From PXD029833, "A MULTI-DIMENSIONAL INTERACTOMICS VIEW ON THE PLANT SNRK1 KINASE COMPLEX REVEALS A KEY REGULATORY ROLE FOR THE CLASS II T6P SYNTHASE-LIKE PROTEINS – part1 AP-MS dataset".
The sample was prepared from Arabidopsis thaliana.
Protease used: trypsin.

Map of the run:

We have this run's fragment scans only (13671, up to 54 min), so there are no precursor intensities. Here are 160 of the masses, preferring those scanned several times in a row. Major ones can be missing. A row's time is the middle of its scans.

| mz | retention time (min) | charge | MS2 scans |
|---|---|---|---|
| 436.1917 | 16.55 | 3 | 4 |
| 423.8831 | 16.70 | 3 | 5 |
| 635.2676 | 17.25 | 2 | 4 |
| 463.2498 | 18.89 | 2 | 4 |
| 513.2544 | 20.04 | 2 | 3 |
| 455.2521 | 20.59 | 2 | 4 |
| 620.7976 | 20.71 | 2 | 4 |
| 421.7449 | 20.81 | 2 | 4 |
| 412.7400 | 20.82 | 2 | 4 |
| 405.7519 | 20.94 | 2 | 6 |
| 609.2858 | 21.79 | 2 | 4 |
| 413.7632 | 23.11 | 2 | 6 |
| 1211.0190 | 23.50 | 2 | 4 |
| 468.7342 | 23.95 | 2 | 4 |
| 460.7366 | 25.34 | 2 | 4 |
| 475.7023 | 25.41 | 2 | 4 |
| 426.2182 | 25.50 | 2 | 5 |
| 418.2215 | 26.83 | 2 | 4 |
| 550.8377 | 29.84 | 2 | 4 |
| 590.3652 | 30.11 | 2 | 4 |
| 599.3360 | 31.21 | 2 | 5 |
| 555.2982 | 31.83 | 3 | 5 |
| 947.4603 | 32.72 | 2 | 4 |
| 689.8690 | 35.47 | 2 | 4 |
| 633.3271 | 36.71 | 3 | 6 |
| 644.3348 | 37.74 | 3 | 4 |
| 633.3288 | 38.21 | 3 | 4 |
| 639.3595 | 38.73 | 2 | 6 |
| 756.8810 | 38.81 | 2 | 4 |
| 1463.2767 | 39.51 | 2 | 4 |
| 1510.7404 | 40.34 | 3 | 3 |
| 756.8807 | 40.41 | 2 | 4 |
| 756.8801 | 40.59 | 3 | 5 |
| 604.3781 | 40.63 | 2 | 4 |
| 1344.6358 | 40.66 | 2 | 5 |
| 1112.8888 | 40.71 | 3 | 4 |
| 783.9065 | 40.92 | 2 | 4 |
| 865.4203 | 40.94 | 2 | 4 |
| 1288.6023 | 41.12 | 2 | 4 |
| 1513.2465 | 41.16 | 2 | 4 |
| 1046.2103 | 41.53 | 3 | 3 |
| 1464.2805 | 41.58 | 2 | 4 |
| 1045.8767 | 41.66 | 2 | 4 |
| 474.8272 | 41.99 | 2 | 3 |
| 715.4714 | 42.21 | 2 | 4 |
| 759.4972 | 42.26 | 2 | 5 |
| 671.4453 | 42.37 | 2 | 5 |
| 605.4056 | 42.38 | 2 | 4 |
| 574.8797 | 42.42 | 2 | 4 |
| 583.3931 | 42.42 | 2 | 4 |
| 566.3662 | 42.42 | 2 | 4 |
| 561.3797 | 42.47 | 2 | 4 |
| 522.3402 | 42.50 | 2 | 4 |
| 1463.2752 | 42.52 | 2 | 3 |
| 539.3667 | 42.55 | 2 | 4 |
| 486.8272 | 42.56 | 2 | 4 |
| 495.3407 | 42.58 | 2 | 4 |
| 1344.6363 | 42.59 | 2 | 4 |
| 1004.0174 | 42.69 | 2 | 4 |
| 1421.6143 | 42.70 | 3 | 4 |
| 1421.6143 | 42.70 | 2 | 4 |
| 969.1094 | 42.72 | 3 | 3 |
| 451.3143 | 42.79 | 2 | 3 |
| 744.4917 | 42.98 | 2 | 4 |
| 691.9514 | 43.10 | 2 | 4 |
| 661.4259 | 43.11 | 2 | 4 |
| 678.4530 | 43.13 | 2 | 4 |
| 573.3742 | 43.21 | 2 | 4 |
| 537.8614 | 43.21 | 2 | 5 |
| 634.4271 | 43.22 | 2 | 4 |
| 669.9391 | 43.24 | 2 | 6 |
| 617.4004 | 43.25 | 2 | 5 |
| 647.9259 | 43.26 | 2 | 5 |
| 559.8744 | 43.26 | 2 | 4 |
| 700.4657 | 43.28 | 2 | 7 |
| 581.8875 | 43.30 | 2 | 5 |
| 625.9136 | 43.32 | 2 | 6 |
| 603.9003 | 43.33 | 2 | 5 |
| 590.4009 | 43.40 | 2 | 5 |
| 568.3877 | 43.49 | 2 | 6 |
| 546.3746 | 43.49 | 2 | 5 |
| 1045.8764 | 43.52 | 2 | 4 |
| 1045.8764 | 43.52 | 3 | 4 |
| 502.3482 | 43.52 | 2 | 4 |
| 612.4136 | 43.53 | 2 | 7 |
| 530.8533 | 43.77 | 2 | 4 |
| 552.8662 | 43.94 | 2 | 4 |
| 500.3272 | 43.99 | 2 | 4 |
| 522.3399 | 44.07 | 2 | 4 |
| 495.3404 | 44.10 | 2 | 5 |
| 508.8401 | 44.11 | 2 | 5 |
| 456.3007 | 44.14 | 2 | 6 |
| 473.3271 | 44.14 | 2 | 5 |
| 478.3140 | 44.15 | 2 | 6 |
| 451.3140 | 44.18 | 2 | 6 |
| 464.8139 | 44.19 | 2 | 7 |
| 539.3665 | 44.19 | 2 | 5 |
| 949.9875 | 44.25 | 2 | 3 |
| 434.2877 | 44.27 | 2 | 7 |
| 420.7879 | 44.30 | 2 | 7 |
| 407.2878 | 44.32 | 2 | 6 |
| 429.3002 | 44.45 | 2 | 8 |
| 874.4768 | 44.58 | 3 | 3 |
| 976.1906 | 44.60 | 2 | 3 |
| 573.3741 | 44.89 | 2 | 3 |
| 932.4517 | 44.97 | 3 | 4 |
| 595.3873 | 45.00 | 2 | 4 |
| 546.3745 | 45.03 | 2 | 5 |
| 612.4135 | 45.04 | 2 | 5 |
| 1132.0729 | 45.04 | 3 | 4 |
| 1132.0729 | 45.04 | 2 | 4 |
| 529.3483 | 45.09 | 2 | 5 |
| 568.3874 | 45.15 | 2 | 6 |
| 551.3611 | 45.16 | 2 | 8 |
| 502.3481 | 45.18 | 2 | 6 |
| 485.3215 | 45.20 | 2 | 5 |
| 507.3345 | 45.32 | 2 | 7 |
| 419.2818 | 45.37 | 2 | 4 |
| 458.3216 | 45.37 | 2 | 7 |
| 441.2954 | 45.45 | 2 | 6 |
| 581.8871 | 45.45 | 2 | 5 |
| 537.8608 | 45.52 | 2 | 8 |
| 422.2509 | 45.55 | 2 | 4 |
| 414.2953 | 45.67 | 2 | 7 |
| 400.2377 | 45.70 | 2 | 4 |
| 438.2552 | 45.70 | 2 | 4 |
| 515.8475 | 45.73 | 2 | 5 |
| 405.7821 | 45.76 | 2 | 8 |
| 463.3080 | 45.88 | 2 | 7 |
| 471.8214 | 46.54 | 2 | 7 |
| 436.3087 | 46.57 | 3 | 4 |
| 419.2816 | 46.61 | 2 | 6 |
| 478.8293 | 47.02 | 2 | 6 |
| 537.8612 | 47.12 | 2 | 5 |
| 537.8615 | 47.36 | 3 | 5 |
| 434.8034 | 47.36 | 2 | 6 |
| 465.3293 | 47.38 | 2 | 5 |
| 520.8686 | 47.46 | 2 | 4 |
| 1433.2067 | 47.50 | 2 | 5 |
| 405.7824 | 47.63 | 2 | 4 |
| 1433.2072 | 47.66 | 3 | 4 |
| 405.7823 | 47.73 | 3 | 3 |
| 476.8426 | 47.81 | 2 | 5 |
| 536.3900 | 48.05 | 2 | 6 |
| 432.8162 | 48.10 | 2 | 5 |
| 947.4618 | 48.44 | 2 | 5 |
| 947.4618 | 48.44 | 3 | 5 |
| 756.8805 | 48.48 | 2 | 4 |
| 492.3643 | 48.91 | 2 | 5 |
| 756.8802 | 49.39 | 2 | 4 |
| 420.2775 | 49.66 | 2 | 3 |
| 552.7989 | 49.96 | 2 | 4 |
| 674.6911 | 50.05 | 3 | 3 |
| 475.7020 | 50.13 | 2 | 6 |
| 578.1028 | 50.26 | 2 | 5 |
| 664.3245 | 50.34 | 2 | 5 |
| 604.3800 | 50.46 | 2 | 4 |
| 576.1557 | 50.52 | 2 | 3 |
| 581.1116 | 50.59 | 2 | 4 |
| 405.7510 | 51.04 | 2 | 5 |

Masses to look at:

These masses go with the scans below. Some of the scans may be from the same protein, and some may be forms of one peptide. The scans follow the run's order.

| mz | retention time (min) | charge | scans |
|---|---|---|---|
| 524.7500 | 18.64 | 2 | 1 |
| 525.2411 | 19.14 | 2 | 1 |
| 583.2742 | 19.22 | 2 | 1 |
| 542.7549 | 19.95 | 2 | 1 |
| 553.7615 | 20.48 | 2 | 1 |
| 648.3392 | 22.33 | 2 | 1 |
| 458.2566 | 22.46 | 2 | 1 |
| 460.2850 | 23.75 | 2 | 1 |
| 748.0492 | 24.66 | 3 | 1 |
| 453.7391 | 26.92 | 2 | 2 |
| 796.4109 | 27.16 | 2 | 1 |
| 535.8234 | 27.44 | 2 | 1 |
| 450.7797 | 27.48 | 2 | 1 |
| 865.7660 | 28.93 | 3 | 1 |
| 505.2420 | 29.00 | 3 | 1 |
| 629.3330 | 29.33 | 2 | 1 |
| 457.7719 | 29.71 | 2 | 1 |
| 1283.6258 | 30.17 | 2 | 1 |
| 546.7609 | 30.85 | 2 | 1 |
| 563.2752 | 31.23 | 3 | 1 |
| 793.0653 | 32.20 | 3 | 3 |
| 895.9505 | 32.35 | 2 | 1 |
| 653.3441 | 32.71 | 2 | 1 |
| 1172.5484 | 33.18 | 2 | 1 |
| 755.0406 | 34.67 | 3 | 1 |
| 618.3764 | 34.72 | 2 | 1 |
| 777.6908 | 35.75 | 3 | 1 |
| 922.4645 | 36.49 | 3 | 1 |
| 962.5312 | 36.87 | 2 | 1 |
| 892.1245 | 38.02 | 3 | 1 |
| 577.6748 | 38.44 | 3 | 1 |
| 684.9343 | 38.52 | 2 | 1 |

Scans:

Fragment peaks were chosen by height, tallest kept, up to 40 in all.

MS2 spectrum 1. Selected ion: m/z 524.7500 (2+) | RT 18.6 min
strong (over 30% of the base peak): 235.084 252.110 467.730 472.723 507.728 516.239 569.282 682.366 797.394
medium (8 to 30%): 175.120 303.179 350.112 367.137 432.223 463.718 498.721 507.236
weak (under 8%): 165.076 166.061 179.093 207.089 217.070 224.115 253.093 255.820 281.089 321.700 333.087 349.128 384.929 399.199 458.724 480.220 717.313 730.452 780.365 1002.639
Assignments: 175.12 = y1 +R, 303.18 = y2 +Q, 432.22 = y3 +E, 569.28 = y4 +H, 682.37 = y5 +L, 797.39 = y6 +D, 399.20 = y6²⁺, 467.73 = y7²⁺ +H, 252.11 = b2 +NH, 367.14 = b3 +D, 480.22 = b4 +L, 780.37 = y6-NH3, 458.72 = y7-H2O²⁺, 235.08 = b2-NH3, 349.13 = b3-H2O, 350.11 = b3-NH3, 224.12 = a2, 516.24 = precursor-NH3²⁺, 253.09 = internal HD
Assignment: NHDLHEQR [very high, 99%]
From: UTP:RNA uridylyltransferase 1 (URT1, O64642)

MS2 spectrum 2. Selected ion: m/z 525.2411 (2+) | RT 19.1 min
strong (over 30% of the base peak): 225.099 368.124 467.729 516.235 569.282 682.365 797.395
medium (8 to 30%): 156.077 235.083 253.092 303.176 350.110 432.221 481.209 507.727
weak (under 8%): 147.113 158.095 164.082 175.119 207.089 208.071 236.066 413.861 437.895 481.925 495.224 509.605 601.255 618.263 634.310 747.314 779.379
Relative to scan 1, the neutral mass is about 0.98 Da heavier. Shared peaks include scan 1's y1, y2, y3, y4, y5, y6 and y7²⁺. Shifted by that mass: that scan's b2 to 253.09, b3 to 368.12, b4 to 481.21.
Assignments: 175.12 = y1 +R, 303.18 = y2 +Q, 432.22 = y3 +E, 569.28 = y4 +H, 682.37 = y5 +L, 797.40 = y6 +D, 467.73 = y7²⁺ +H, 253.09 = b2 +N[Deamidated]H, 368.12 = b3 +D, 481.21 = b4 +L, 618.26 = b5 +H, 747.31 = b6 +E, 158.10 = y1-NH3, 779.38 = y6-H2O, 235.08 = b2-H2O, 236.07 = b2-NH3, 350.11 = b3-H2O, 225.10 = a2, 516.24 = precursor-H2O²⁺, 495.22 = internal DLHE
Assignment: N[Deamidated]HDLHEQR [very high, 99%]
From: UTP:RNA uridylyltransferase 1 (URT1, O64642)

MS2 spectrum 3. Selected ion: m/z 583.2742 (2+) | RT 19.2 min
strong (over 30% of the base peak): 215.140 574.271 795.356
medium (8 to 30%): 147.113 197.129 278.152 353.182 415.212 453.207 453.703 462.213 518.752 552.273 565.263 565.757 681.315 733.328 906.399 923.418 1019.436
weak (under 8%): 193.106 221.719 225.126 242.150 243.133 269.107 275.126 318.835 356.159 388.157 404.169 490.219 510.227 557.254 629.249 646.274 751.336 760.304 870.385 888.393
Assignments: 147.11 = y1 +K, 278.15 = y2 +M, 415.21 = y3 +H, 552.27 = y4 +H, 681.32 = y5 +E, 795.36 = y6 +N, 923.42 = y7 +Q, 462.21 = y7²⁺, 518.75 = y8²⁺ +L, 243.13 = b2 +EL, 751.34 = b6, 888.39 = b7 +H, 1019.44 = b8 +M, 510.23 = b8²⁺, 906.40 = y7-NH3, 453.21 = y7-H2O²⁺, 453.70 = y7-NH3²⁺, 225.13 = b2-H2O, 353.18 = b3-H2O, 733.33 = b6-H2O, 870.39 = b7-H2O, 215.14 = a2, 574.27 = precursor-H2O²⁺, 242.15 = internal LQ, 269.11 = internal HM, 275.13 = internal HH, 404.17 = internal EHH
Assignment: ELQNEHHMK [very high, 99%]
From: Dihydrolipoyl dehydrogenase 1, chloroplastic (LPD1, A8MS68) (or a close relative)

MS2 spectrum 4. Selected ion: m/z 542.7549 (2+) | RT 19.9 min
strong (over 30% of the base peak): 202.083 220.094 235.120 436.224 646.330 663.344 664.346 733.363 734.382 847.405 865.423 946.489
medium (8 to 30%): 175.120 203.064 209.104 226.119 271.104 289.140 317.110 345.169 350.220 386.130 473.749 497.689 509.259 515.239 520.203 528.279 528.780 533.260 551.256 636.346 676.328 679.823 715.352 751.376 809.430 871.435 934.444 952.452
Assignments: 220.09 = y2 +SN, 235.12 = b2 +HP, 551.26 = b5 +QST, 664.35 = b6 +L, 751.38 = b7 +S, 865.42 = b8 +N, 952.45 = b9 +S, 202.08 = y2-H2O, 203.06 = y2-NH3, 317.11 = y3-NH3, 345.17 = b3-H2O, 646.33 = b6-H2O, 733.36 = b7-H2O, 847.41 = b8-H2O, 934.44 = b9-H2O, 636.35 = a6, 226.12 = internal PQ
Assignment: HPQSTLSNSN [very high, 99%]
From: UTP:RNA uridylyltransferase 1 (URT1, O64642)

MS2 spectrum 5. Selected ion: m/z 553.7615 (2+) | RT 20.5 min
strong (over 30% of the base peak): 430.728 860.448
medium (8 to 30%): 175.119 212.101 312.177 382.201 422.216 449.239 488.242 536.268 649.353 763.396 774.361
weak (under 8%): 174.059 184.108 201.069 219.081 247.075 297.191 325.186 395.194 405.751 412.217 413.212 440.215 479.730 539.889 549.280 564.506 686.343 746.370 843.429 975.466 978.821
Assignments: 175.12 = y1 +R, 312.18 = y2 +H, 449.24 = y3 +H, 536.27 = y4 +S, 649.35 = y5 +L, 763.40 = y6 +N, 382.20 = y6²⁺, 860.45 = y7 +P, 430.73 = y7²⁺, 488.24 = y8²⁺ +D, 247.08 = b2 +MD, 746.37 = y6-NH3, 843.43 = y7-NH3, 422.22 = y7-NH3²⁺, 479.73 = y8-NH3²⁺, 219.08 = a2, 184.11 = internal PN-CO, 212.10 = internal PN, 325.19 = internal PNL, 412.22 = internal PNLS, 440.22 = internal DPNL, 549.28 = internal PNLSH
Assignment: MDPNLSHHR [very high, 99%]
From: UTP:RNA uridylyltransferase 1 (URT1, O64642)

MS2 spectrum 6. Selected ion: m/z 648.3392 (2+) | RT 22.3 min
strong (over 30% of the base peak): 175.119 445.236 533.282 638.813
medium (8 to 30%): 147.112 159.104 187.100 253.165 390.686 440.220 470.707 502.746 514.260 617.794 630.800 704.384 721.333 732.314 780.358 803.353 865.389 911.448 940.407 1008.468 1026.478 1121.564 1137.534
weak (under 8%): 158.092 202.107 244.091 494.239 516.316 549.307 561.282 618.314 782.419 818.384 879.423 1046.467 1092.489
Assignments: 175.12 = y1 +R, 516.32 = y4 +VLE, 782.42 = y6 +HE, 911.45 = y7 +E, 1026.48 = y8 +D, 514.26 = b4, 780.36 = b6 +HE, 390.69 = b6²⁺, 879.42 = b7 +V, 440.22 = b7²⁺, 1121.56 = b9 +LE, 561.28 = b9²⁺, 158.09 = y1-NH3, 1008.47 = y8-H2O, 253.17 = b2-NH3
Assignment: LRDEHEVLER [very high, 99%]
From: Structural maintenance of chromosomes protein 1 (SMC1, Q6Q1P4)

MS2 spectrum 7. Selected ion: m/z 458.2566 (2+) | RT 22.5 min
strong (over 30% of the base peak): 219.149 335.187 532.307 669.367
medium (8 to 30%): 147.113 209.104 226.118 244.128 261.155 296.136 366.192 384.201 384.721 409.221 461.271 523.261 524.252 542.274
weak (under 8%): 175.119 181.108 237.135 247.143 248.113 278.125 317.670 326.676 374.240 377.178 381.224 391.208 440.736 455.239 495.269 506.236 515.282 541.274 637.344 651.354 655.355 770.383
Assignments: 147.11 = y1 +K, 261.16 = y2 +N, 374.24 = y3 +L, 461.27 = y4 +S, 532.31 = y5 +A, 669.37 = y6 +H, 335.19 = y6²⁺, 384.72 = y7²⁺ +V, 247.14 = b2 +FV, 384.20 = b3 +H, 455.24 = b4 +A, 542.27 = b5 +S, 655.36 = b6 +L, 244.13 = y2-NH3, 515.28 = y5-NH3, 651.35 = y6-H2O, 326.68 = y6-NH3²⁺, 366.19 = b3-H2O, 637.34 = b6-H2O, 219.15 = a2, 181.11 = internal HA-CO, 209.10 = internal HA, 237.14 = internal VH, 278.13 = internal HAS-H2O, 296.14 = internal HAS, 409.22 = internal HASL
Assignment: FVHASLNK [very high, 99%]
From: Flowering time control protein FY (FY, Q6NLV4)

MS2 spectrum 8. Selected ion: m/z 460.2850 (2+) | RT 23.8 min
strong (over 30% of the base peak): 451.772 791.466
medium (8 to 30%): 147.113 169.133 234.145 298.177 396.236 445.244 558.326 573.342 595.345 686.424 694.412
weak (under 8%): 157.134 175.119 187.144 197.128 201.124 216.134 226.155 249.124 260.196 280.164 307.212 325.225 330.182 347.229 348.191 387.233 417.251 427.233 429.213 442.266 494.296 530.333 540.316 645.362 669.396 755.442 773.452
Assignments: 147.11 = y1 +K, 234.15 = y2 +S, 347.23 = y3 +I, 494.30 = y4 +F, 595.35 = y5 +T, 298.18 = y5²⁺, 694.41 = y6 +V, 791.47 = y7 +P, 396.24 = y7²⁺, 226.16 = b2 +KP, 325.23 = b3 +V, 573.34 = b5 +TF, 686.42 = b6 +I, 773.45 = b7 +S, 387.23 = b7²⁺, 216.13 = y2-H2O, 307.21 = b3-H2O, 669.40 = b6-NH3, 755.44 = b7-H2O, 451.77 = precursor-NH3²⁺, 169.13 = internal PV-CO, 197.13 = internal PV, 201.12 = internal VT, 249.12 = internal TF, 330.18 = internal VTF-H2O, 348.19 = internal VTF, 445.24 = internal PVTF, 558.33 = internal PVTFI, 645.36 = internal PVTFIS
Assignment: KPVTFISK [very high, 99%]
From: Nitrilase 2 (NIT2, P32962)

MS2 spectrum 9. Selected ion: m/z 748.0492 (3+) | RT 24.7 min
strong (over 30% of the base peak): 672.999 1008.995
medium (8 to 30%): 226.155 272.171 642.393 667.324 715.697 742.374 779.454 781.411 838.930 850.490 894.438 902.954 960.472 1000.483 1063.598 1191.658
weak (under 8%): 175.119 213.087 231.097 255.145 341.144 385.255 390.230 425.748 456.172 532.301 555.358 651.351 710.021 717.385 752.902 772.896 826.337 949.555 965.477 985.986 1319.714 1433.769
Assignments: 175.12 = y1 +R, 272.17 = y2 +P, 385.26 = y3 +L, 555.36 = y5 +GL, 642.39 = y6 +S, 779.45 = y7 +H, 390.23 = y7²⁺, 850.49 = y8 +A, 425.75 = y8²⁺, 949.56 = y9 +V, 1063.60 = y11 +GG, 532.30 = y11²⁺, 1191.66 = y12 +Q, 1319.71 = y13 +Q, 1433.77 = y14 +N, 717.39 = y14²⁺, 752.90 = y15²⁺ +A, 781.41 = y16²⁺ +G, 838.93 = y17²⁺ +D, 902.95 = y18²⁺ +Q, 960.47 = y19²⁺ +D, 1009.00 = y20²⁺ +P, 673.00 = y20³⁺, 715.70 = y21³⁺ +K, 226.16 = b2 +PK, 985.99 = b20²⁺, 255.15 = y2-NH3, 651.35 = y13-H2O²⁺, 772.90 = y16-NH3²⁺, 894.44 = y18-NH3²⁺, 1000.48 = y20-NH3²⁺, 742.37 = precursor-NH3³⁺, 213.09 = internal PD, 341.14 = internal PDQ, 456.17 = internal PDQD
Assignment: PKPDQDGANQQGGVAHSGLLPR [very high, 99%]
From: Zinc finger CCCH domain-containing protein 4 (At1g07360, Q9LNV5)

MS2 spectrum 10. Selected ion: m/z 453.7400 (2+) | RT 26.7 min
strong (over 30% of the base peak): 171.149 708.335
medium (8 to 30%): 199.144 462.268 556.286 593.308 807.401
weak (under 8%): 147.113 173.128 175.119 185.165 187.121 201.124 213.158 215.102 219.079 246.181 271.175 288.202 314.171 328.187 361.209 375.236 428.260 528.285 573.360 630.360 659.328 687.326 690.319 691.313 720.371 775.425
Assignments: 175.12 = y1 +R, 288.20 = y2 +L, 375.24 = y3 +S, 462.27 = y4 +S, 593.31 = y5 +M, 708.34 = y6 +D, 807.40 = y7 +V, 199.14 = b2 +VV, 314.17 = b3 +D, 271.18 = y2-NH3, 690.32 = y6-H2O, 691.31 = y6-NH3, 171.15 = a2, 173.13 = internal SL-CO, 201.12 = internal SL, 215.10 = internal VD, 219.08 = internal MS
Assignment: VVDMSSLR [very high, 99%]
From: Diacylglycerol O-acyltransferase 3 (DGAT3, Q9C5W0)

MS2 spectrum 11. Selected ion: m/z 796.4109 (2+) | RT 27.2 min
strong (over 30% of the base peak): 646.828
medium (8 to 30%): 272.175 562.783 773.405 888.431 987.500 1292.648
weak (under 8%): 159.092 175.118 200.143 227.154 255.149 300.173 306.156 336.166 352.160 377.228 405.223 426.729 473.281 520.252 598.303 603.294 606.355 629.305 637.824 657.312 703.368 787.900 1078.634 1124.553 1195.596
Assignments: 175.12 = y1 +R, 473.28 = y5, 773.41 = y7 +HY, 888.43 = y8 +D, 987.50 = y9 +V, 1124.55 = y10 +H, 562.78 = y10²⁺, 1195.60 = y11 +A, 598.30 = y11²⁺, 1292.65 = y12 +P, 646.83 = y12²⁺, 703.37 = y13²⁺ +I, 300.17 = b2 +WI, 637.82 = y12-H2O²⁺, 272.18 = a2, 787.90 = precursor-NH3²⁺, 306.16 = internal PAH, 352.16 = internal HVD, 405.22 = internal PAHV, 520.25 = internal PAHVD, 657.31 = internal PAHVDH, 159.09 = Imm-W
Assignment: WIPAHVDHYGLGAR [very high, 99%]
From: SNF1-related protein kinase catalytic subunit alpha KIN11 (KIN11, P92958)

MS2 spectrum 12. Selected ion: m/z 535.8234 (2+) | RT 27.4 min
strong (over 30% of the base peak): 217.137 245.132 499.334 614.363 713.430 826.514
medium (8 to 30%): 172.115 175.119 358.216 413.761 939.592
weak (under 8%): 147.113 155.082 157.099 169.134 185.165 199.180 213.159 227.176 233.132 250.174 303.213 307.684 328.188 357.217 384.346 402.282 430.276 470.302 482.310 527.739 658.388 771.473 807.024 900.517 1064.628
Assignments: 175.12 = y1 +R, 303.21 = y2 +K, 402.28 = y3 +V, 499.33 = y4 +P, 250.17 = y4²⁺, 614.36 = y5 +D, 307.68 = y5²⁺, 713.43 = y6 +V, 357.22 = y6²⁺, 826.51 = y7 +I, 413.76 = y7²⁺, 939.59 = y8 +L, 470.30 = y8²⁺, 245.13 = b2 +ML, 358.22 = b3 +I, 482.31 = y4-NH3, 217.14 = a2, 185.17 = internal IV-CO, 199.18 = internal LI-CO, 213.16 = internal IV, 227.18 = internal LI, 328.19 = internal IVD
Assignment: MLIVDPVKR [very high, 99%]
From: SNF1-related protein kinase catalytic subunit alpha KIN11 (KIN11, P92958)

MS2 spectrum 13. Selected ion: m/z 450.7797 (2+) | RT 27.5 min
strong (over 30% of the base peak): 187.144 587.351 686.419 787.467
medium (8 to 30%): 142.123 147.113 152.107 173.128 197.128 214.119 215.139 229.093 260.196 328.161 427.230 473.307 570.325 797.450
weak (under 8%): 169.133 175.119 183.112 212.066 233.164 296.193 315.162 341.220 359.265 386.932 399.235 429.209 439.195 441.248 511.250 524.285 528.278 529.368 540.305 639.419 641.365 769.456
Assignments: 147.11 = y1 +K, 260.20 = y2 +L, 587.35 = y5 +QQA, 787.47 = y7 +SI, 570.33 = b5, 641.37 = b6 +A, 769.46 = y7-H2O, 183.11 = b2-H2O, 296.19 = b3-H2O, 173.13 = a2, 328.16 = internal QQA, 441.25 = internal IQQA
Assignment: ISIQQALK [moderate, 75%]
From: Cyclin-dependent kinase D-1 (CDKD-1, Q9C9U2), if the peptide is right

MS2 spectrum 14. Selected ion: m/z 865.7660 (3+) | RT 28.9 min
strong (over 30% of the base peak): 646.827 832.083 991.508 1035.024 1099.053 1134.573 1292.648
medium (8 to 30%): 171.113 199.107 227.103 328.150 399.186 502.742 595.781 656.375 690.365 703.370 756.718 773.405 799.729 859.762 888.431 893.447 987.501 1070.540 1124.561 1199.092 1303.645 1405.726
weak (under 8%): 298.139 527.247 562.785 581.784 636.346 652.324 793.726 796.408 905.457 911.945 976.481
Relative to scan 11, this peptide measures about 1003.47 Da heavier. Shared peaks include scan 11's y7, y8, y9, y10, y10²⁺, y12, y12²⁺ and y13²⁺. Moved by the same mass: that scan's b2 to 1303.65 (b13 here).
Assignments: 636.35 = y6, 773.41 = y7 +H, 888.43 = y8 +D, 987.50 = y9 +V, 1124.56 = y10 +H, 562.79 = y10²⁺, 1292.65 = y12 +PA, 646.83 = y12²⁺, 1405.73 = y13 +I, 703.37 = y13²⁺, 796.41 = y14²⁺ +W, 893.45 = y16²⁺ +GH, 991.51 = y18²⁺ +PV, 1035.02 = y19²⁺ +S, 1070.54 = y20²⁺ +A, 1099.05 = y21²⁺ +G, 1134.57 = y22²⁺ +A, 756.72 = y22³⁺, 1199.09 = y23²⁺ +E, 799.73 = y23³⁺, 832.08 = y24³⁺ +P, 199.11 = b2 +TP, 328.15 = b3 +E, 399.19 = b4 +A, 527.25 = b6 +GA, 502.74 = b11²⁺, 595.78 = b12²⁺ +W, 1303.65 = b13 +I, 652.32 = b13²⁺, 911.95 = b18²⁺, 171.11 = a2, 859.76 = precursor-H2O³⁺, 227.10 = internal PE, 298.14 = internal PEA
Assignment: TPEAGASPVGHWIPAHVDHYGLGAR [very high, 99%]
From: SNF1-related protein kinase catalytic subunit alpha KIN11 (KIN11, P92958)

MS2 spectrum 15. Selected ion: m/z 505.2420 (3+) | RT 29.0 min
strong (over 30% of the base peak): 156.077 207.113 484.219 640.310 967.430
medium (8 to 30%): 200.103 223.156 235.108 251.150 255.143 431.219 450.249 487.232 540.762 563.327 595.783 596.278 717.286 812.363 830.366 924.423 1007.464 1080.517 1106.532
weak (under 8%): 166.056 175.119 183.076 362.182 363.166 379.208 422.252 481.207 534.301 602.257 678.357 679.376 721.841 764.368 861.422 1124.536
Assignments: 156.08 = y1 +H, 255.14 = y2 +V, 487.23 = y4 +MT, 602.26 = y5 +D, 717.29 = y6 +D, 830.37 = y7 +L, 967.43 = y8 +H, 484.22 = y8²⁺, 1080.52 = y9 +I, 540.76 = y9²⁺, 640.31 = y11²⁺ +AQ, 721.84 = y12²⁺ +Y, 235.11 = b2 +AY, 812.36 = y7-H2O, 595.78 = y10-H2O²⁺, 596.28 = y10-NH3²⁺, 207.11 = a2, 200.10 = internal AQ, 223.16 = internal IH-CO, 251.15 = internal IH, 363.17 = internal YAQ, 379.21 = internal QIH, 450.25 = internal AQIH, 481.21 = internal HLDD
Assignment: AYAQIHLDDMTVH [very high, 99%]
From: Sucrose nonfermenting 4-like protein (SNF4, Q944A6)

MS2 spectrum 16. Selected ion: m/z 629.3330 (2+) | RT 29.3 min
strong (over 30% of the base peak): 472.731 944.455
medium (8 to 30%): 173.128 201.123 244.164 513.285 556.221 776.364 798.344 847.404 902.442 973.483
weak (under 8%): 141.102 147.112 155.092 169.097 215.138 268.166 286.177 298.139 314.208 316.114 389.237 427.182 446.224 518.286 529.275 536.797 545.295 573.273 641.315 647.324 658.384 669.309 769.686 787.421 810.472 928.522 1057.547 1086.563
Assignments: 147.11 = y1 +K, 389.24 = y3 +LE, 518.29 = y4 +E, 647.32 = y5 +E, 776.36 = y6 +E, 847.40 = y7 +A, 944.46 = y8 +P, 472.73 = y8²⁺, 1057.55 = y9 +I, 529.28 = y9²⁺, 201.12 = b2 +SL, 314.21 = b3 +I, 173.13 = a2, 141.10 = internal PA-CO, 169.10 = internal PA, 298.14 = internal PAE, 427.18 = internal PAEE, 556.22 = internal PAEEE, 669.31 = internal PAEEEL
Assignment: SLIPAEEELEK [very high, 99%]
From: UTP:RNA uridylyltransferase 1 (URT1, O64642)

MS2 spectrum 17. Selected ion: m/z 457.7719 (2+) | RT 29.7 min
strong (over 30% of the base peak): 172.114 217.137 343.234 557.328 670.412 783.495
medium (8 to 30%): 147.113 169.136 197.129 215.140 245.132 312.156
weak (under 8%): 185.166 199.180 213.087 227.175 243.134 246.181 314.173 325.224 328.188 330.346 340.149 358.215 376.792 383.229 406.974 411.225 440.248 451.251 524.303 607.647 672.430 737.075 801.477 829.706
Relative to scan 12, this peptide measures about 156.10 Da lighter. Shared peaks include scan 12's b2 and b3. Shifted by that mass: that scan's y2 to 147.11 (y1 here), y3 to 246.18 (y2 here), y4 to 343.23 (y3 here), y6 to 557.33 (y5 here), y7 to 670.41 (y6 here).
Assignments: 147.11 = y1 +K, 246.18 = y2 +V, 343.23 = y3 +P, 557.33 = y5 +VD, 670.41 = y6 +I, 783.50 = y7 +L, 245.13 = b2 +ML, 358.22 = b3 +I, 325.22 = y3-H2O, 440.25 = y4-H2O, 217.14 = a2, 197.13 = internal PV, 199.18 = internal LI-CO, 213.09 = internal DP, 227.18 = internal LI, 312.16 = internal VDP, 328.19 = internal IVD, 411.23 = internal VDPV
Assignment: MLIVDPVK [very high, 99%]
From: SNF1-related protein kinase catalytic subunit alpha KIN11 (KIN11, P92958)

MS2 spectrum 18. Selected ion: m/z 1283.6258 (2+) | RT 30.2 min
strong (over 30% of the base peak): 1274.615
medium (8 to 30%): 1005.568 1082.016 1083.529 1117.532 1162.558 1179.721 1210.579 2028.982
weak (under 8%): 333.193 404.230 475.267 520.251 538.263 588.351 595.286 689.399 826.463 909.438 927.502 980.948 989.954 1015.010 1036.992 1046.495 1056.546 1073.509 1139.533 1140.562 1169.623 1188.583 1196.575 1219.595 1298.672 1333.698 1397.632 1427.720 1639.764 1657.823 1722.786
Assignments: 333.19 = y2 +WK, 404.23 = y3 +A, 475.27 = y4 +A, 588.35 = y5 +I, 689.40 = y6 +T, 826.46 = y7 +H, 927.50 = y8 +T, 1056.55 = y9 +E, 1169.62 = y10 +L, 1298.67 = y11 +E, 1427.72 = y12 +E, 1657.82 = y14 +TE, 2028.98 = y18, 1015.01 = y18²⁺, 1083.53 = y19²⁺ +H, 1162.56 = y21²⁺ +GT, 538.26 = b5, 595.29 = b6 +G, 909.44 = b9 +SNL, 1139.53 = b11 +TE, 1397.63 = b13 +EE, 1639.76 = b15 +LE, 989.95 = b18²⁺ +THT, 1046.50 = b19²⁺ +I, 1082.02 = b20²⁺ +A, 1117.53 = b21²⁺ +A, 1210.58 = b22²⁺ +W, 520.25 = b5-H2O, 1722.79 = b16-H2O, 980.95 = b18-H2O²⁺, 1073.51 = b20-NH3²⁺, 1274.62 = precursor-H2O²⁺
Assignment: ELGTHGSNLTEEELETHTIAAWK [very high, 99%]
From: Sucrose nonfermenting 4-like protein (SNF4, Q944A6)

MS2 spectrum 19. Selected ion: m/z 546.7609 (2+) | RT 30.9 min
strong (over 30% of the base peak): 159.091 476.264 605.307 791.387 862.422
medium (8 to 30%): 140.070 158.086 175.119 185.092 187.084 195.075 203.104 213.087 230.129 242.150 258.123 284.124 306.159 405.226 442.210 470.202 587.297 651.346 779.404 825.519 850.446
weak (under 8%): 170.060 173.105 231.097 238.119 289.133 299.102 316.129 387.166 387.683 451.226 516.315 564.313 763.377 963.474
Assignments: 175.12 = y1 +R, 306.16 = y2 +M, 405.23 = y3 +V, 476.26 = y4 +A, 605.31 = y5 +E, 791.39 = y6 +W, 862.42 = y7 +A, 963.47 = y8 +T, 231.10 = b2 +ET, 289.13 = y2-NH3, 587.30 = y5-H2O, 387.68 = y6-NH3²⁺, 213.09 = b2-H2O, 284.12 = b3-H2O, 470.20 = b4-H2O, 203.10 = a2, 230.13 = internal AW-CO, 258.12 = internal AW, 316.13 = internal WE, 387.17 = internal AWE, 159.09 = Imm-W
Assignment: ETAWEAVMR [very high, 99%]
From: Protein transport protein SEC24 A (SEC24A, Q9SFU0)

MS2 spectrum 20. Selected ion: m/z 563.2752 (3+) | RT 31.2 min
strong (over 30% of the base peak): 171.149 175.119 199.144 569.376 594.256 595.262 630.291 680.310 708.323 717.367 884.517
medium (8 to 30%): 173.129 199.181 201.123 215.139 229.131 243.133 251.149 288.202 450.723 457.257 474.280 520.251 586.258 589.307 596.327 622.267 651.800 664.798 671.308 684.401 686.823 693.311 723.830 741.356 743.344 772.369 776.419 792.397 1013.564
Assignments: none made
Assignment: unidentified

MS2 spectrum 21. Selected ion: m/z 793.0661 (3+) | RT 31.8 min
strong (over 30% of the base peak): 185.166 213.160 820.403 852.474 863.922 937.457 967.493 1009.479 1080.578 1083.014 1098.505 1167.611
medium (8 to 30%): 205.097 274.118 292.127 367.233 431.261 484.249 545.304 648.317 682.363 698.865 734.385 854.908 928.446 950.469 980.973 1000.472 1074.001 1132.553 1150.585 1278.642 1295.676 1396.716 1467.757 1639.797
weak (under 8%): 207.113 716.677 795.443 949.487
Assignments: 431.26 = y4, 545.30 = y5 +N, 682.36 = y6 +H, 795.44 = y7 +L, 852.47 = y8 +G, 967.49 = y9 +N[Deamidated], 484.25 = y9²⁺, 1080.58 = y10 +L, 1167.61 = y11 +S, 1295.68 = y12 +Q, 1396.72 = y13 +T, 698.87 = y13²⁺, 1467.76 = y14 +A, 734.39 = y14²⁺, 1639.80 = y16 +GD, 820.40 = y16²⁺, 863.92 = y17²⁺ +S, 937.46 = y18²⁺ +F, 980.97 = y19²⁺ +S, 1009.48 = y20²⁺ +G, 1083.01 = y21²⁺ +F, 1132.55 = y22²⁺ +V, 213.16 = b2 +LV, 950.47 = y9-NH3, 1150.59 = y11-NH3, 1278.64 = y12-NH3, 854.91 = y17-H2O²⁺, 928.45 = y18-H2O²⁺, 1000.47 = y20-H2O²⁺, 1074.00 = y21-H2O²⁺, 185.17 = a2, 205.10 = internal FG, 274.12 = internal FGS-H2O, 292.13 = internal FGS
Assignment: LVFGSFSGDATQSLN[Deamidated]GLHNGNLK [very high, 99%]
From: UTP:RNA uridylyltransferase 1 (URT1, O64642)

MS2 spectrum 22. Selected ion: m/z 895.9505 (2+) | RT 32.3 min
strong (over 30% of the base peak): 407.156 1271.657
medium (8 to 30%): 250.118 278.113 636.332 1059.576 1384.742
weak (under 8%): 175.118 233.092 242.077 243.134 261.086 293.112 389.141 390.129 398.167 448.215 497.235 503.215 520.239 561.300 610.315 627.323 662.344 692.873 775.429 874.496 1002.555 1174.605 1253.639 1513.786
Assignments: 175.12 = y1 +R, 448.22 = y4 +GSE, 561.30 = y5 +I, 662.34 = y6 +T, 775.43 = y7 +I, 874.50 = y8 +V, 1002.56 = y9 +Q, 1059.58 = y10 +G, 1174.61 = y11 +D, 1271.66 = y12 +P, 636.33 = y12²⁺, 1384.74 = y13 +L, 692.87 = y13²⁺, 1513.79 = y14 +E, 278.11 = b2 +NY, 407.16 = b3 +E, 520.24 = b4 +L, 1253.64 = y12-H2O, 627.32 = y12-H2O²⁺, 261.09 = b2-NH3, 389.14 = b3-H2O, 390.13 = b3-NH3, 503.22 = b4-NH3, 250.12 = a2, 243.13 = internal EL, 293.11 = internal YE, 398.17 = internal PDGQ, 497.24 = internal PDGQV, 610.32 = internal PDGQVI
Assignment: NYELPDGQVITIGSER [very high, 99%]
From: Actin-1 (ACT1, P0CJ46)

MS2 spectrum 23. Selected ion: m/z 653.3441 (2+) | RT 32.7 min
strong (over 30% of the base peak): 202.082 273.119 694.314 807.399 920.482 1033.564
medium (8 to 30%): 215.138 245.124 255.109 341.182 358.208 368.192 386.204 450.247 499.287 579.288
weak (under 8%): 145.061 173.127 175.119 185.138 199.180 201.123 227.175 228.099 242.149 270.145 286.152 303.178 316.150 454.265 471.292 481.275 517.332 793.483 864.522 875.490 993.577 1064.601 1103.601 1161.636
Assignments: 175.12 = y1 +R, 303.18 = y2 +Q, 450.25 = y3 +F, 579.29 = y4 +E, 694.31 = y5 +D, 807.40 = y6 +L, 920.48 = y7 +L, 1033.56 = y8 +L, 1161.64 = y10 +GA, 145.06 = b2 +SG, 202.08 = b3 +G, 273.12 = b4 +A, 386.20 = b5 +L, 499.29 = b6 +L, 286.15 = y2-NH3, 255.11 = b4-H2O, 368.19 = b5-H2O, 481.28 = b6-H2O, 245.12 = a4, 358.21 = a5, 471.29 = a6, 199.18 = internal LL-CO, 227.18 = internal LL, 242.15 = internal GAL
Assignment: SGGALLLDEFQR [very high, 99%]
From: Diacylglycerol O-acyltransferase 3 (DGAT3, Q9C5W0)

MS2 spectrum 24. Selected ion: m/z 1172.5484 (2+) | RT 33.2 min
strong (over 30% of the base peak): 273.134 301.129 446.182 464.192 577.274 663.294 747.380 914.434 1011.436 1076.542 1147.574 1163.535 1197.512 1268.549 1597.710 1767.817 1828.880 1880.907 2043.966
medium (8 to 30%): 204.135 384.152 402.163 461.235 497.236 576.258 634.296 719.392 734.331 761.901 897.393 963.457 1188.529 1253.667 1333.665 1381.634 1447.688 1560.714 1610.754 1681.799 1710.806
Assignments: 1188.53 = y11, 1560.71 = y15, 914.43 = y18²⁺ +PGI, 402.16 = b4, 384.15 = b4-H2O, 497.24 = b5-H2O
Assignment: NEGTIPGIGIAMPFDASSQGDHK at M+2 [low, 60%]
From: Flowering time control protein FY (FY, Q6NLV4), if the peptide is right

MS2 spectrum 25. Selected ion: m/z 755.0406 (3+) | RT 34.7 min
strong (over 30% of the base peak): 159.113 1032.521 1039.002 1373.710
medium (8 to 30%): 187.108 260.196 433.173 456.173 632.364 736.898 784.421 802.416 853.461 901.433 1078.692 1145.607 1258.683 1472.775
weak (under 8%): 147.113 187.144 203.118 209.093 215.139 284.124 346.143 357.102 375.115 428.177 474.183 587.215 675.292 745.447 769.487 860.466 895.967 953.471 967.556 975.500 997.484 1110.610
Assignments: 147.11 = y1 +K, 260.20 = y2 +L, 632.36 = y5 +KED, 745.45 = y6 +I, 860.47 = y7 +D, 975.50 = y8 +D, 1032.52 = y9 +G, 1145.61 = y10 +L, 1258.68 = y11 +L, 1373.71 = y12 +D, 1472.78 = y13 +V, 736.90 = y13²⁺, 802.42 = y14²⁺ +M, 1039.00 = y19²⁺, 187.11 = b2 +SV, 474.18 = b5 +GDD, 456.17 = b5-H2O, 159.11 = a2, 346.14 = internal MVD, 375.12 = internal GDDS, 433.17 = internal DSVM
Assignment: SVGDDSVMVDLLGDDIKEDLK [very high, 99%]
From: Ribosome biogenesis protein NOP53 (At2g40430, O22892)

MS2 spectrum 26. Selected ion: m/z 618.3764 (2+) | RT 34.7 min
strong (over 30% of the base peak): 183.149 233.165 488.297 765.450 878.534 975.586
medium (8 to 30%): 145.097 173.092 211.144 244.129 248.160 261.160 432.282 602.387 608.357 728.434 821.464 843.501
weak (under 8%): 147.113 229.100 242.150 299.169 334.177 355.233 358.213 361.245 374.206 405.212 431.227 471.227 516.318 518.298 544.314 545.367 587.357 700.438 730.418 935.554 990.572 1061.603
Assignments: 147.11 = y1 +K, 248.16 = y2 +T, 361.25 = y3 +I, 432.28 = y4 +A, 545.37 = y5 +L, 602.39 = y6 +G, 765.45 = y7 +Y, 878.53 = y8 +L, 975.59 = y9 +P, 488.30 = y9²⁺, 261.16 = b2 +FL, 358.21 = b3 +P, 233.17 = a2, 183.15 = internal LP-CO, 211.14 = internal LP, 242.15 = internal GLA, 334.18 = internal LYG, 355.23 = internal GLAI, 374.21 = internal PLY, 405.21 = internal YGLA, 431.23 = internal PLYG, 544.31 = internal PLYGL
Assignment: FLPLYGLAITK [very high, 99%]
From: Protein transport protein SEC24 A (SEC24A, Q9SFU0)

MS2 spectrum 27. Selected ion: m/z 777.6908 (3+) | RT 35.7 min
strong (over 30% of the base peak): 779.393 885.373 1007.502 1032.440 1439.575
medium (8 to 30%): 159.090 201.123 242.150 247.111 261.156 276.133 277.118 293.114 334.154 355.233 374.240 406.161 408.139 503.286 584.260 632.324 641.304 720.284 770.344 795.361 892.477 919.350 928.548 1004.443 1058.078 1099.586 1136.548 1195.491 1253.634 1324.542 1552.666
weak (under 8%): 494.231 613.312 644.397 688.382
Assignments: 261.16 = y2 +NK, 374.24 = y3 +L, 503.29 = y4 +E, 632.32 = y5 +E, 779.39 = y6 +F, 892.48 = y7 +I, 1007.50 = y8 +D, 1136.55 = y9 +E, 242.15 = b2 +IQ, 494.23 = b4 +DH, 641.30 = b5 +F, 770.34 = b6 +E, 885.37 = b7 +D, 1032.44 = b8 +F, 1324.54 = b10 +YE, 1439.58 = b11 +D, 720.28 = b11²⁺, 1552.67 = b12 +I, 613.31 = a5, 1004.44 = a8, 277.12 = internal FE, 293.11 = internal YE, 406.16 = internal FEE, 408.14 = internal YED
Assignment: IQDHFEDFYEDIFEELNK [very high, 99%]
From: Splicing factor U2af small subunit B (U2AF35B, Q9FMY5)

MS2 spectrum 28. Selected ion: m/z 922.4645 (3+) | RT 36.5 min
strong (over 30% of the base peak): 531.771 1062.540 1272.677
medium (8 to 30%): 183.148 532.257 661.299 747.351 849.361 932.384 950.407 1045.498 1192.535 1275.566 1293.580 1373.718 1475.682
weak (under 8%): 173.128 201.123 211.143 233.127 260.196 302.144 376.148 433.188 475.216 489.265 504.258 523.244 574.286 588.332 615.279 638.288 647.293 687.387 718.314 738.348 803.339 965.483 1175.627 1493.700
Assignments: 260.20 = y2 +LK, 489.27 = y4 +ND, 588.33 = y5 +V, 965.48 = y8 +YDV, 1062.54 = y9 +P, 531.77 = y9²⁺, 1175.63 = y10 +I, 1272.68 = y11 +P, 1373.72 = y12 +T, 433.19 = b4, 532.26 = b5 +V, 661.30 = b6 +E, 718.31 = b7 +G, 849.36 = b8 +M, 950.41 = b9 +T, 1192.54 = b11 +LE, 1293.58 = b12 +T, 1493.70 = b14 +VT, 1275.57 = b12-H2O, 1475.68 = b14-H2O, 504.26 = a5, 173.13 = internal TV-CO, 183.15 = internal PI-CO, 201.12 = internal TV, 211.14 = internal PI, 376.15 = internal PYD, 475.22 = internal PYDV, 574.29 = internal PYDVV
Assignment: PGFMVEGMTLETVTPIPYDVVNDLK [very high, 99%]
From: Large ribosomal subunit protein eL21x/eL21w (RPL21E, Q9FDZ9) (or a close relative)

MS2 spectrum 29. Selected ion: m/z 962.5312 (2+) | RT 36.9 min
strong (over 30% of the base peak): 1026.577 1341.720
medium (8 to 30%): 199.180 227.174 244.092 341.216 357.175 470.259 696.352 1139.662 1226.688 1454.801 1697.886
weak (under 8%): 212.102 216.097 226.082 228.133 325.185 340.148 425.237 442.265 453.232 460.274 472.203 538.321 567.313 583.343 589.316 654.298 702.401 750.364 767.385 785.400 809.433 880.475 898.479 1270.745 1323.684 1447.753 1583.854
Assignments: 460.27 = y4, 589.32 = y5 +E, 702.40 = y6 +L, 1026.58 = y9 +PNI, 1139.66 = y10 +L, 1226.69 = y11 +S, 1341.72 = y12 +D, 1454.80 = y13 +I, 1583.85 = y14 +E, 1697.89 = y15 +N, 227.17 = b2 +IL, 341.22 = b3 +N, 470.26 = b4 +E, 583.34 = b5 +I, 785.40 = b7 +DS, 898.48 = b8 +L, 442.27 = y4-H2O, 453.23 = b4-NH3, 767.39 = b7-H2O, 880.48 = b8-H2O, 1447.75 = b13-NH3, 199.18 = a2, 212.10 = internal PN, 216.10 = internal NE-CO, 226.08 = internal NE-H2O, 228.13 = internal LN, 244.09 = internal NE, 325.19 = internal LPN, 357.18 = internal LNE, 472.20 = internal NEID, 567.31 = internal PNILE, 696.35 = internal PNILEE
Assignment: ILNEIDSLPNILEEIAK [high, 90%]
From: Ribosome biogenesis protein NOP53 (At2g40430, O22892)

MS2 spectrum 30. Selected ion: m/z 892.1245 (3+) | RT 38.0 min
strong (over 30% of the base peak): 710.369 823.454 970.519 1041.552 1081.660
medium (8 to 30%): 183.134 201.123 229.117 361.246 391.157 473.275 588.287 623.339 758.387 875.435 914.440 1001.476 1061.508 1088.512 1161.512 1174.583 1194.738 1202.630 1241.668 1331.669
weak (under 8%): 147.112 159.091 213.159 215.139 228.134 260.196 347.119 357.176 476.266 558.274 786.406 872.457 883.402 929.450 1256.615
Assignments: 147.11 = y1 +K, 260.20 = y2 +L, 361.25 = y3 +T, 476.27 = y4 +D, 623.34 = y5 +F, 710.37 = y6 +S, 823.45 = y7 +L, 970.52 = y8 +F, 1041.55 = y9 +A, 1241.67 = y11 +SL, 201.12 = b2 +LS, 558.27 = b5 +VEE, 914.44 = b8 +INE, 1061.51 = b9 +F, 1174.58 = b10 +I, 215.14 = internal TL, 228.13 = internal IN, 229.12 = internal VE, 347.12 = internal GSDS, 357.18 = internal EIN, 391.16 = internal NEF
Assignment: LSVEEINEFIGSDSLAFLSFDTLK [very high, 99%]
From: Amidophosphoribosyltransferase 1, chloroplastic (ASE1, Q9SI61)

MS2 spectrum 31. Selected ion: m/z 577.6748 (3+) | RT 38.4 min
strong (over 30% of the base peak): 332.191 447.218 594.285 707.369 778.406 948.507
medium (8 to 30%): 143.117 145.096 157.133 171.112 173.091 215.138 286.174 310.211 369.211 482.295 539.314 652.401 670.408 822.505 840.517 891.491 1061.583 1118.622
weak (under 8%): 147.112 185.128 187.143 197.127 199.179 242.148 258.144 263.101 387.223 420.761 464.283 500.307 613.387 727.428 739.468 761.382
Assignments: 147.11 = y1 +K, 215.14 = b2 +TI, 387.22 = b4 +TA, 500.31 = b5 +L, 670.41 = b7 +GL, 464.28 = b9²⁺ +KE, 727.43 = b14²⁺, 258.14 = y2-H2O, 197.13 = b2-H2O, 369.21 = b4-H2O, 482.30 = b5-H2O, 539.31 = b6-H2O, 652.40 = b7-H2O, 187.14 = a2
Assignment: TITALGLKEAKDLVEK at M+2 [high, 85%]
From: At4g36420/C7A10_940 (C7A10.940, O23238)

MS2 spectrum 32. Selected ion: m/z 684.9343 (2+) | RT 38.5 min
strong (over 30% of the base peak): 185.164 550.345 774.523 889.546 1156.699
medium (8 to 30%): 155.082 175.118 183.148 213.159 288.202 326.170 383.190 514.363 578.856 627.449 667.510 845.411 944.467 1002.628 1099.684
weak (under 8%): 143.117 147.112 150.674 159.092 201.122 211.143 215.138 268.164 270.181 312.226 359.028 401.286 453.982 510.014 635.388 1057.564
Assignments: none made
Assignment: unassigned

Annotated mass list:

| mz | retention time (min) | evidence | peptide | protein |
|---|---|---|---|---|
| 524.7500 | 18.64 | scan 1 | NHDLHEQR | URT1 |
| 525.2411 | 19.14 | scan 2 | N[Deamidated]HDLHEQR | URT1 |
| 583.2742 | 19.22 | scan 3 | ELQNEHHMK | LPD1 (or a close relative) |
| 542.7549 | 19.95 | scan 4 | HPQSTLSNSN | URT1 |
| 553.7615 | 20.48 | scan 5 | MDPNLSHHR | URT1 |
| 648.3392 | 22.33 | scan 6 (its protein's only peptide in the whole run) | LRDEHEVLER | SMC1 (rests on one peptide) |
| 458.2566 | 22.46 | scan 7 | FVHASLNK | FY |
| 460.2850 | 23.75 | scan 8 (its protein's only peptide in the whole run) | KPVTFISK | NIT2 (rests on one peptide) |
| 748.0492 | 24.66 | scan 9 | PKPDQDGANQQGGVAHSGLLPR | At1g07360 |
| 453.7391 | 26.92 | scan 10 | VVDMSSLR | DGAT3 |
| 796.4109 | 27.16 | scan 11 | WIPAHVDHYGLGAR | KIN11 |
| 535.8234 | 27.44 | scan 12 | MLIVDPVKR | KIN11 |
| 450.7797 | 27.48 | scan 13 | ISIQQALK (uncertain) | CDKD-1, if the peptide is right |
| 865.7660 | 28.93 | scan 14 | TPEAGASPVGHWIPAHVDHYGLGAR | KIN11 |
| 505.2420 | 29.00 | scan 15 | AYAQIHLDDMTVH | SNF4 |
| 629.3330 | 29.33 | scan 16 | SLIPAEEELEK | URT1 |
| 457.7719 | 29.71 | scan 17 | MLIVDPVK | KIN11 |
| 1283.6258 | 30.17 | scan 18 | ELGTHGSNLTEEELETHTIAAWK | SNF4 |
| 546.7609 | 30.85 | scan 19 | ETAWEAVMR | SEC24A |
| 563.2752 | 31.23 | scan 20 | no label | - |
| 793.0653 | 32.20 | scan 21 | LVFGSFSGDATQSLN[Deamidated]GLHNGNLK | URT1 |
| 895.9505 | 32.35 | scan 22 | NYELPDGQVITIGSER | ACT1 |
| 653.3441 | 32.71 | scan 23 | SGGALLLDEFQR | DGAT3 |
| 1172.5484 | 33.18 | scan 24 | NEGTIPGIGIAMPFDASSQGDHK at M+2 (uncertain) | FY, if the peptide is right |
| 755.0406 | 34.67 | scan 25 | SVGDDSVMVDLLGDDIKEDLK | At2g40430 |
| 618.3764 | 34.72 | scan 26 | FLPLYGLAITK | SEC24A |
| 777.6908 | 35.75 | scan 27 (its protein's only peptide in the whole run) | IQDHFEDFYEDIFEELNK | U2AF35B (rests on one peptide) |
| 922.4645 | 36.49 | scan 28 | PGFMVEGMTLETVTPIPYDVVNDLK | RPL21E (or a close relative) |
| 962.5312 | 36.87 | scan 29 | ILNEIDSLPNILEEIAK | At2g40430 |
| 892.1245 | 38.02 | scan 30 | LSVEEINEFIGSDSLAFLSFDTLK | ASE1 |
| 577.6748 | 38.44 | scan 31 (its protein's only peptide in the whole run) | TITALGLKEAKDLVEK at M+2 | C7A10.940 (rests on one peptide) |
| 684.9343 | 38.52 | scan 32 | no label | - |

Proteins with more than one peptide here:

- Scans 1, 2, 4, 5, 16 and 21: 5 peptides of UTP:RNA uridylyltransferase 1 (URT1, O64642). These scans cover residues 155-177, 189-215 and 444-454 of its 764 residues.
- Scans 10 and 23: 2 peptides of Diacylglycerol O-acyltransferase 3 (DGAT3, Q9C5W0). These scans cover residues 183-190 and 273-284 of its 360 residues.
- Scans 11, 12, 14 and 17: 4 peptides of SNF1-related protein kinase catalytic subunit alpha KIN11 (KIN11, P92958). These scans cover residues 252-260 and 360-384 of its 512 residues.
- Scans 15 and 18: 2 peptides of Sucrose nonfermenting 4-like protein (SNF4, Q944A6). These scans cover residues 221-243 and 404-416 of its 487 residues.
- Scans 19 and 26: 2 peptides of Protein transport protein SEC24 A (SEC24A, Q9SFU0). These scans cover residues 683-691 and 841-851 of its 1038 residues.
- Scans 25 and 29: 2 peptides of Ribosome biogenesis protein NOP53 (At2g40430, O22892). These scans cover residues 263-283 and 345-361 of its 442 residues.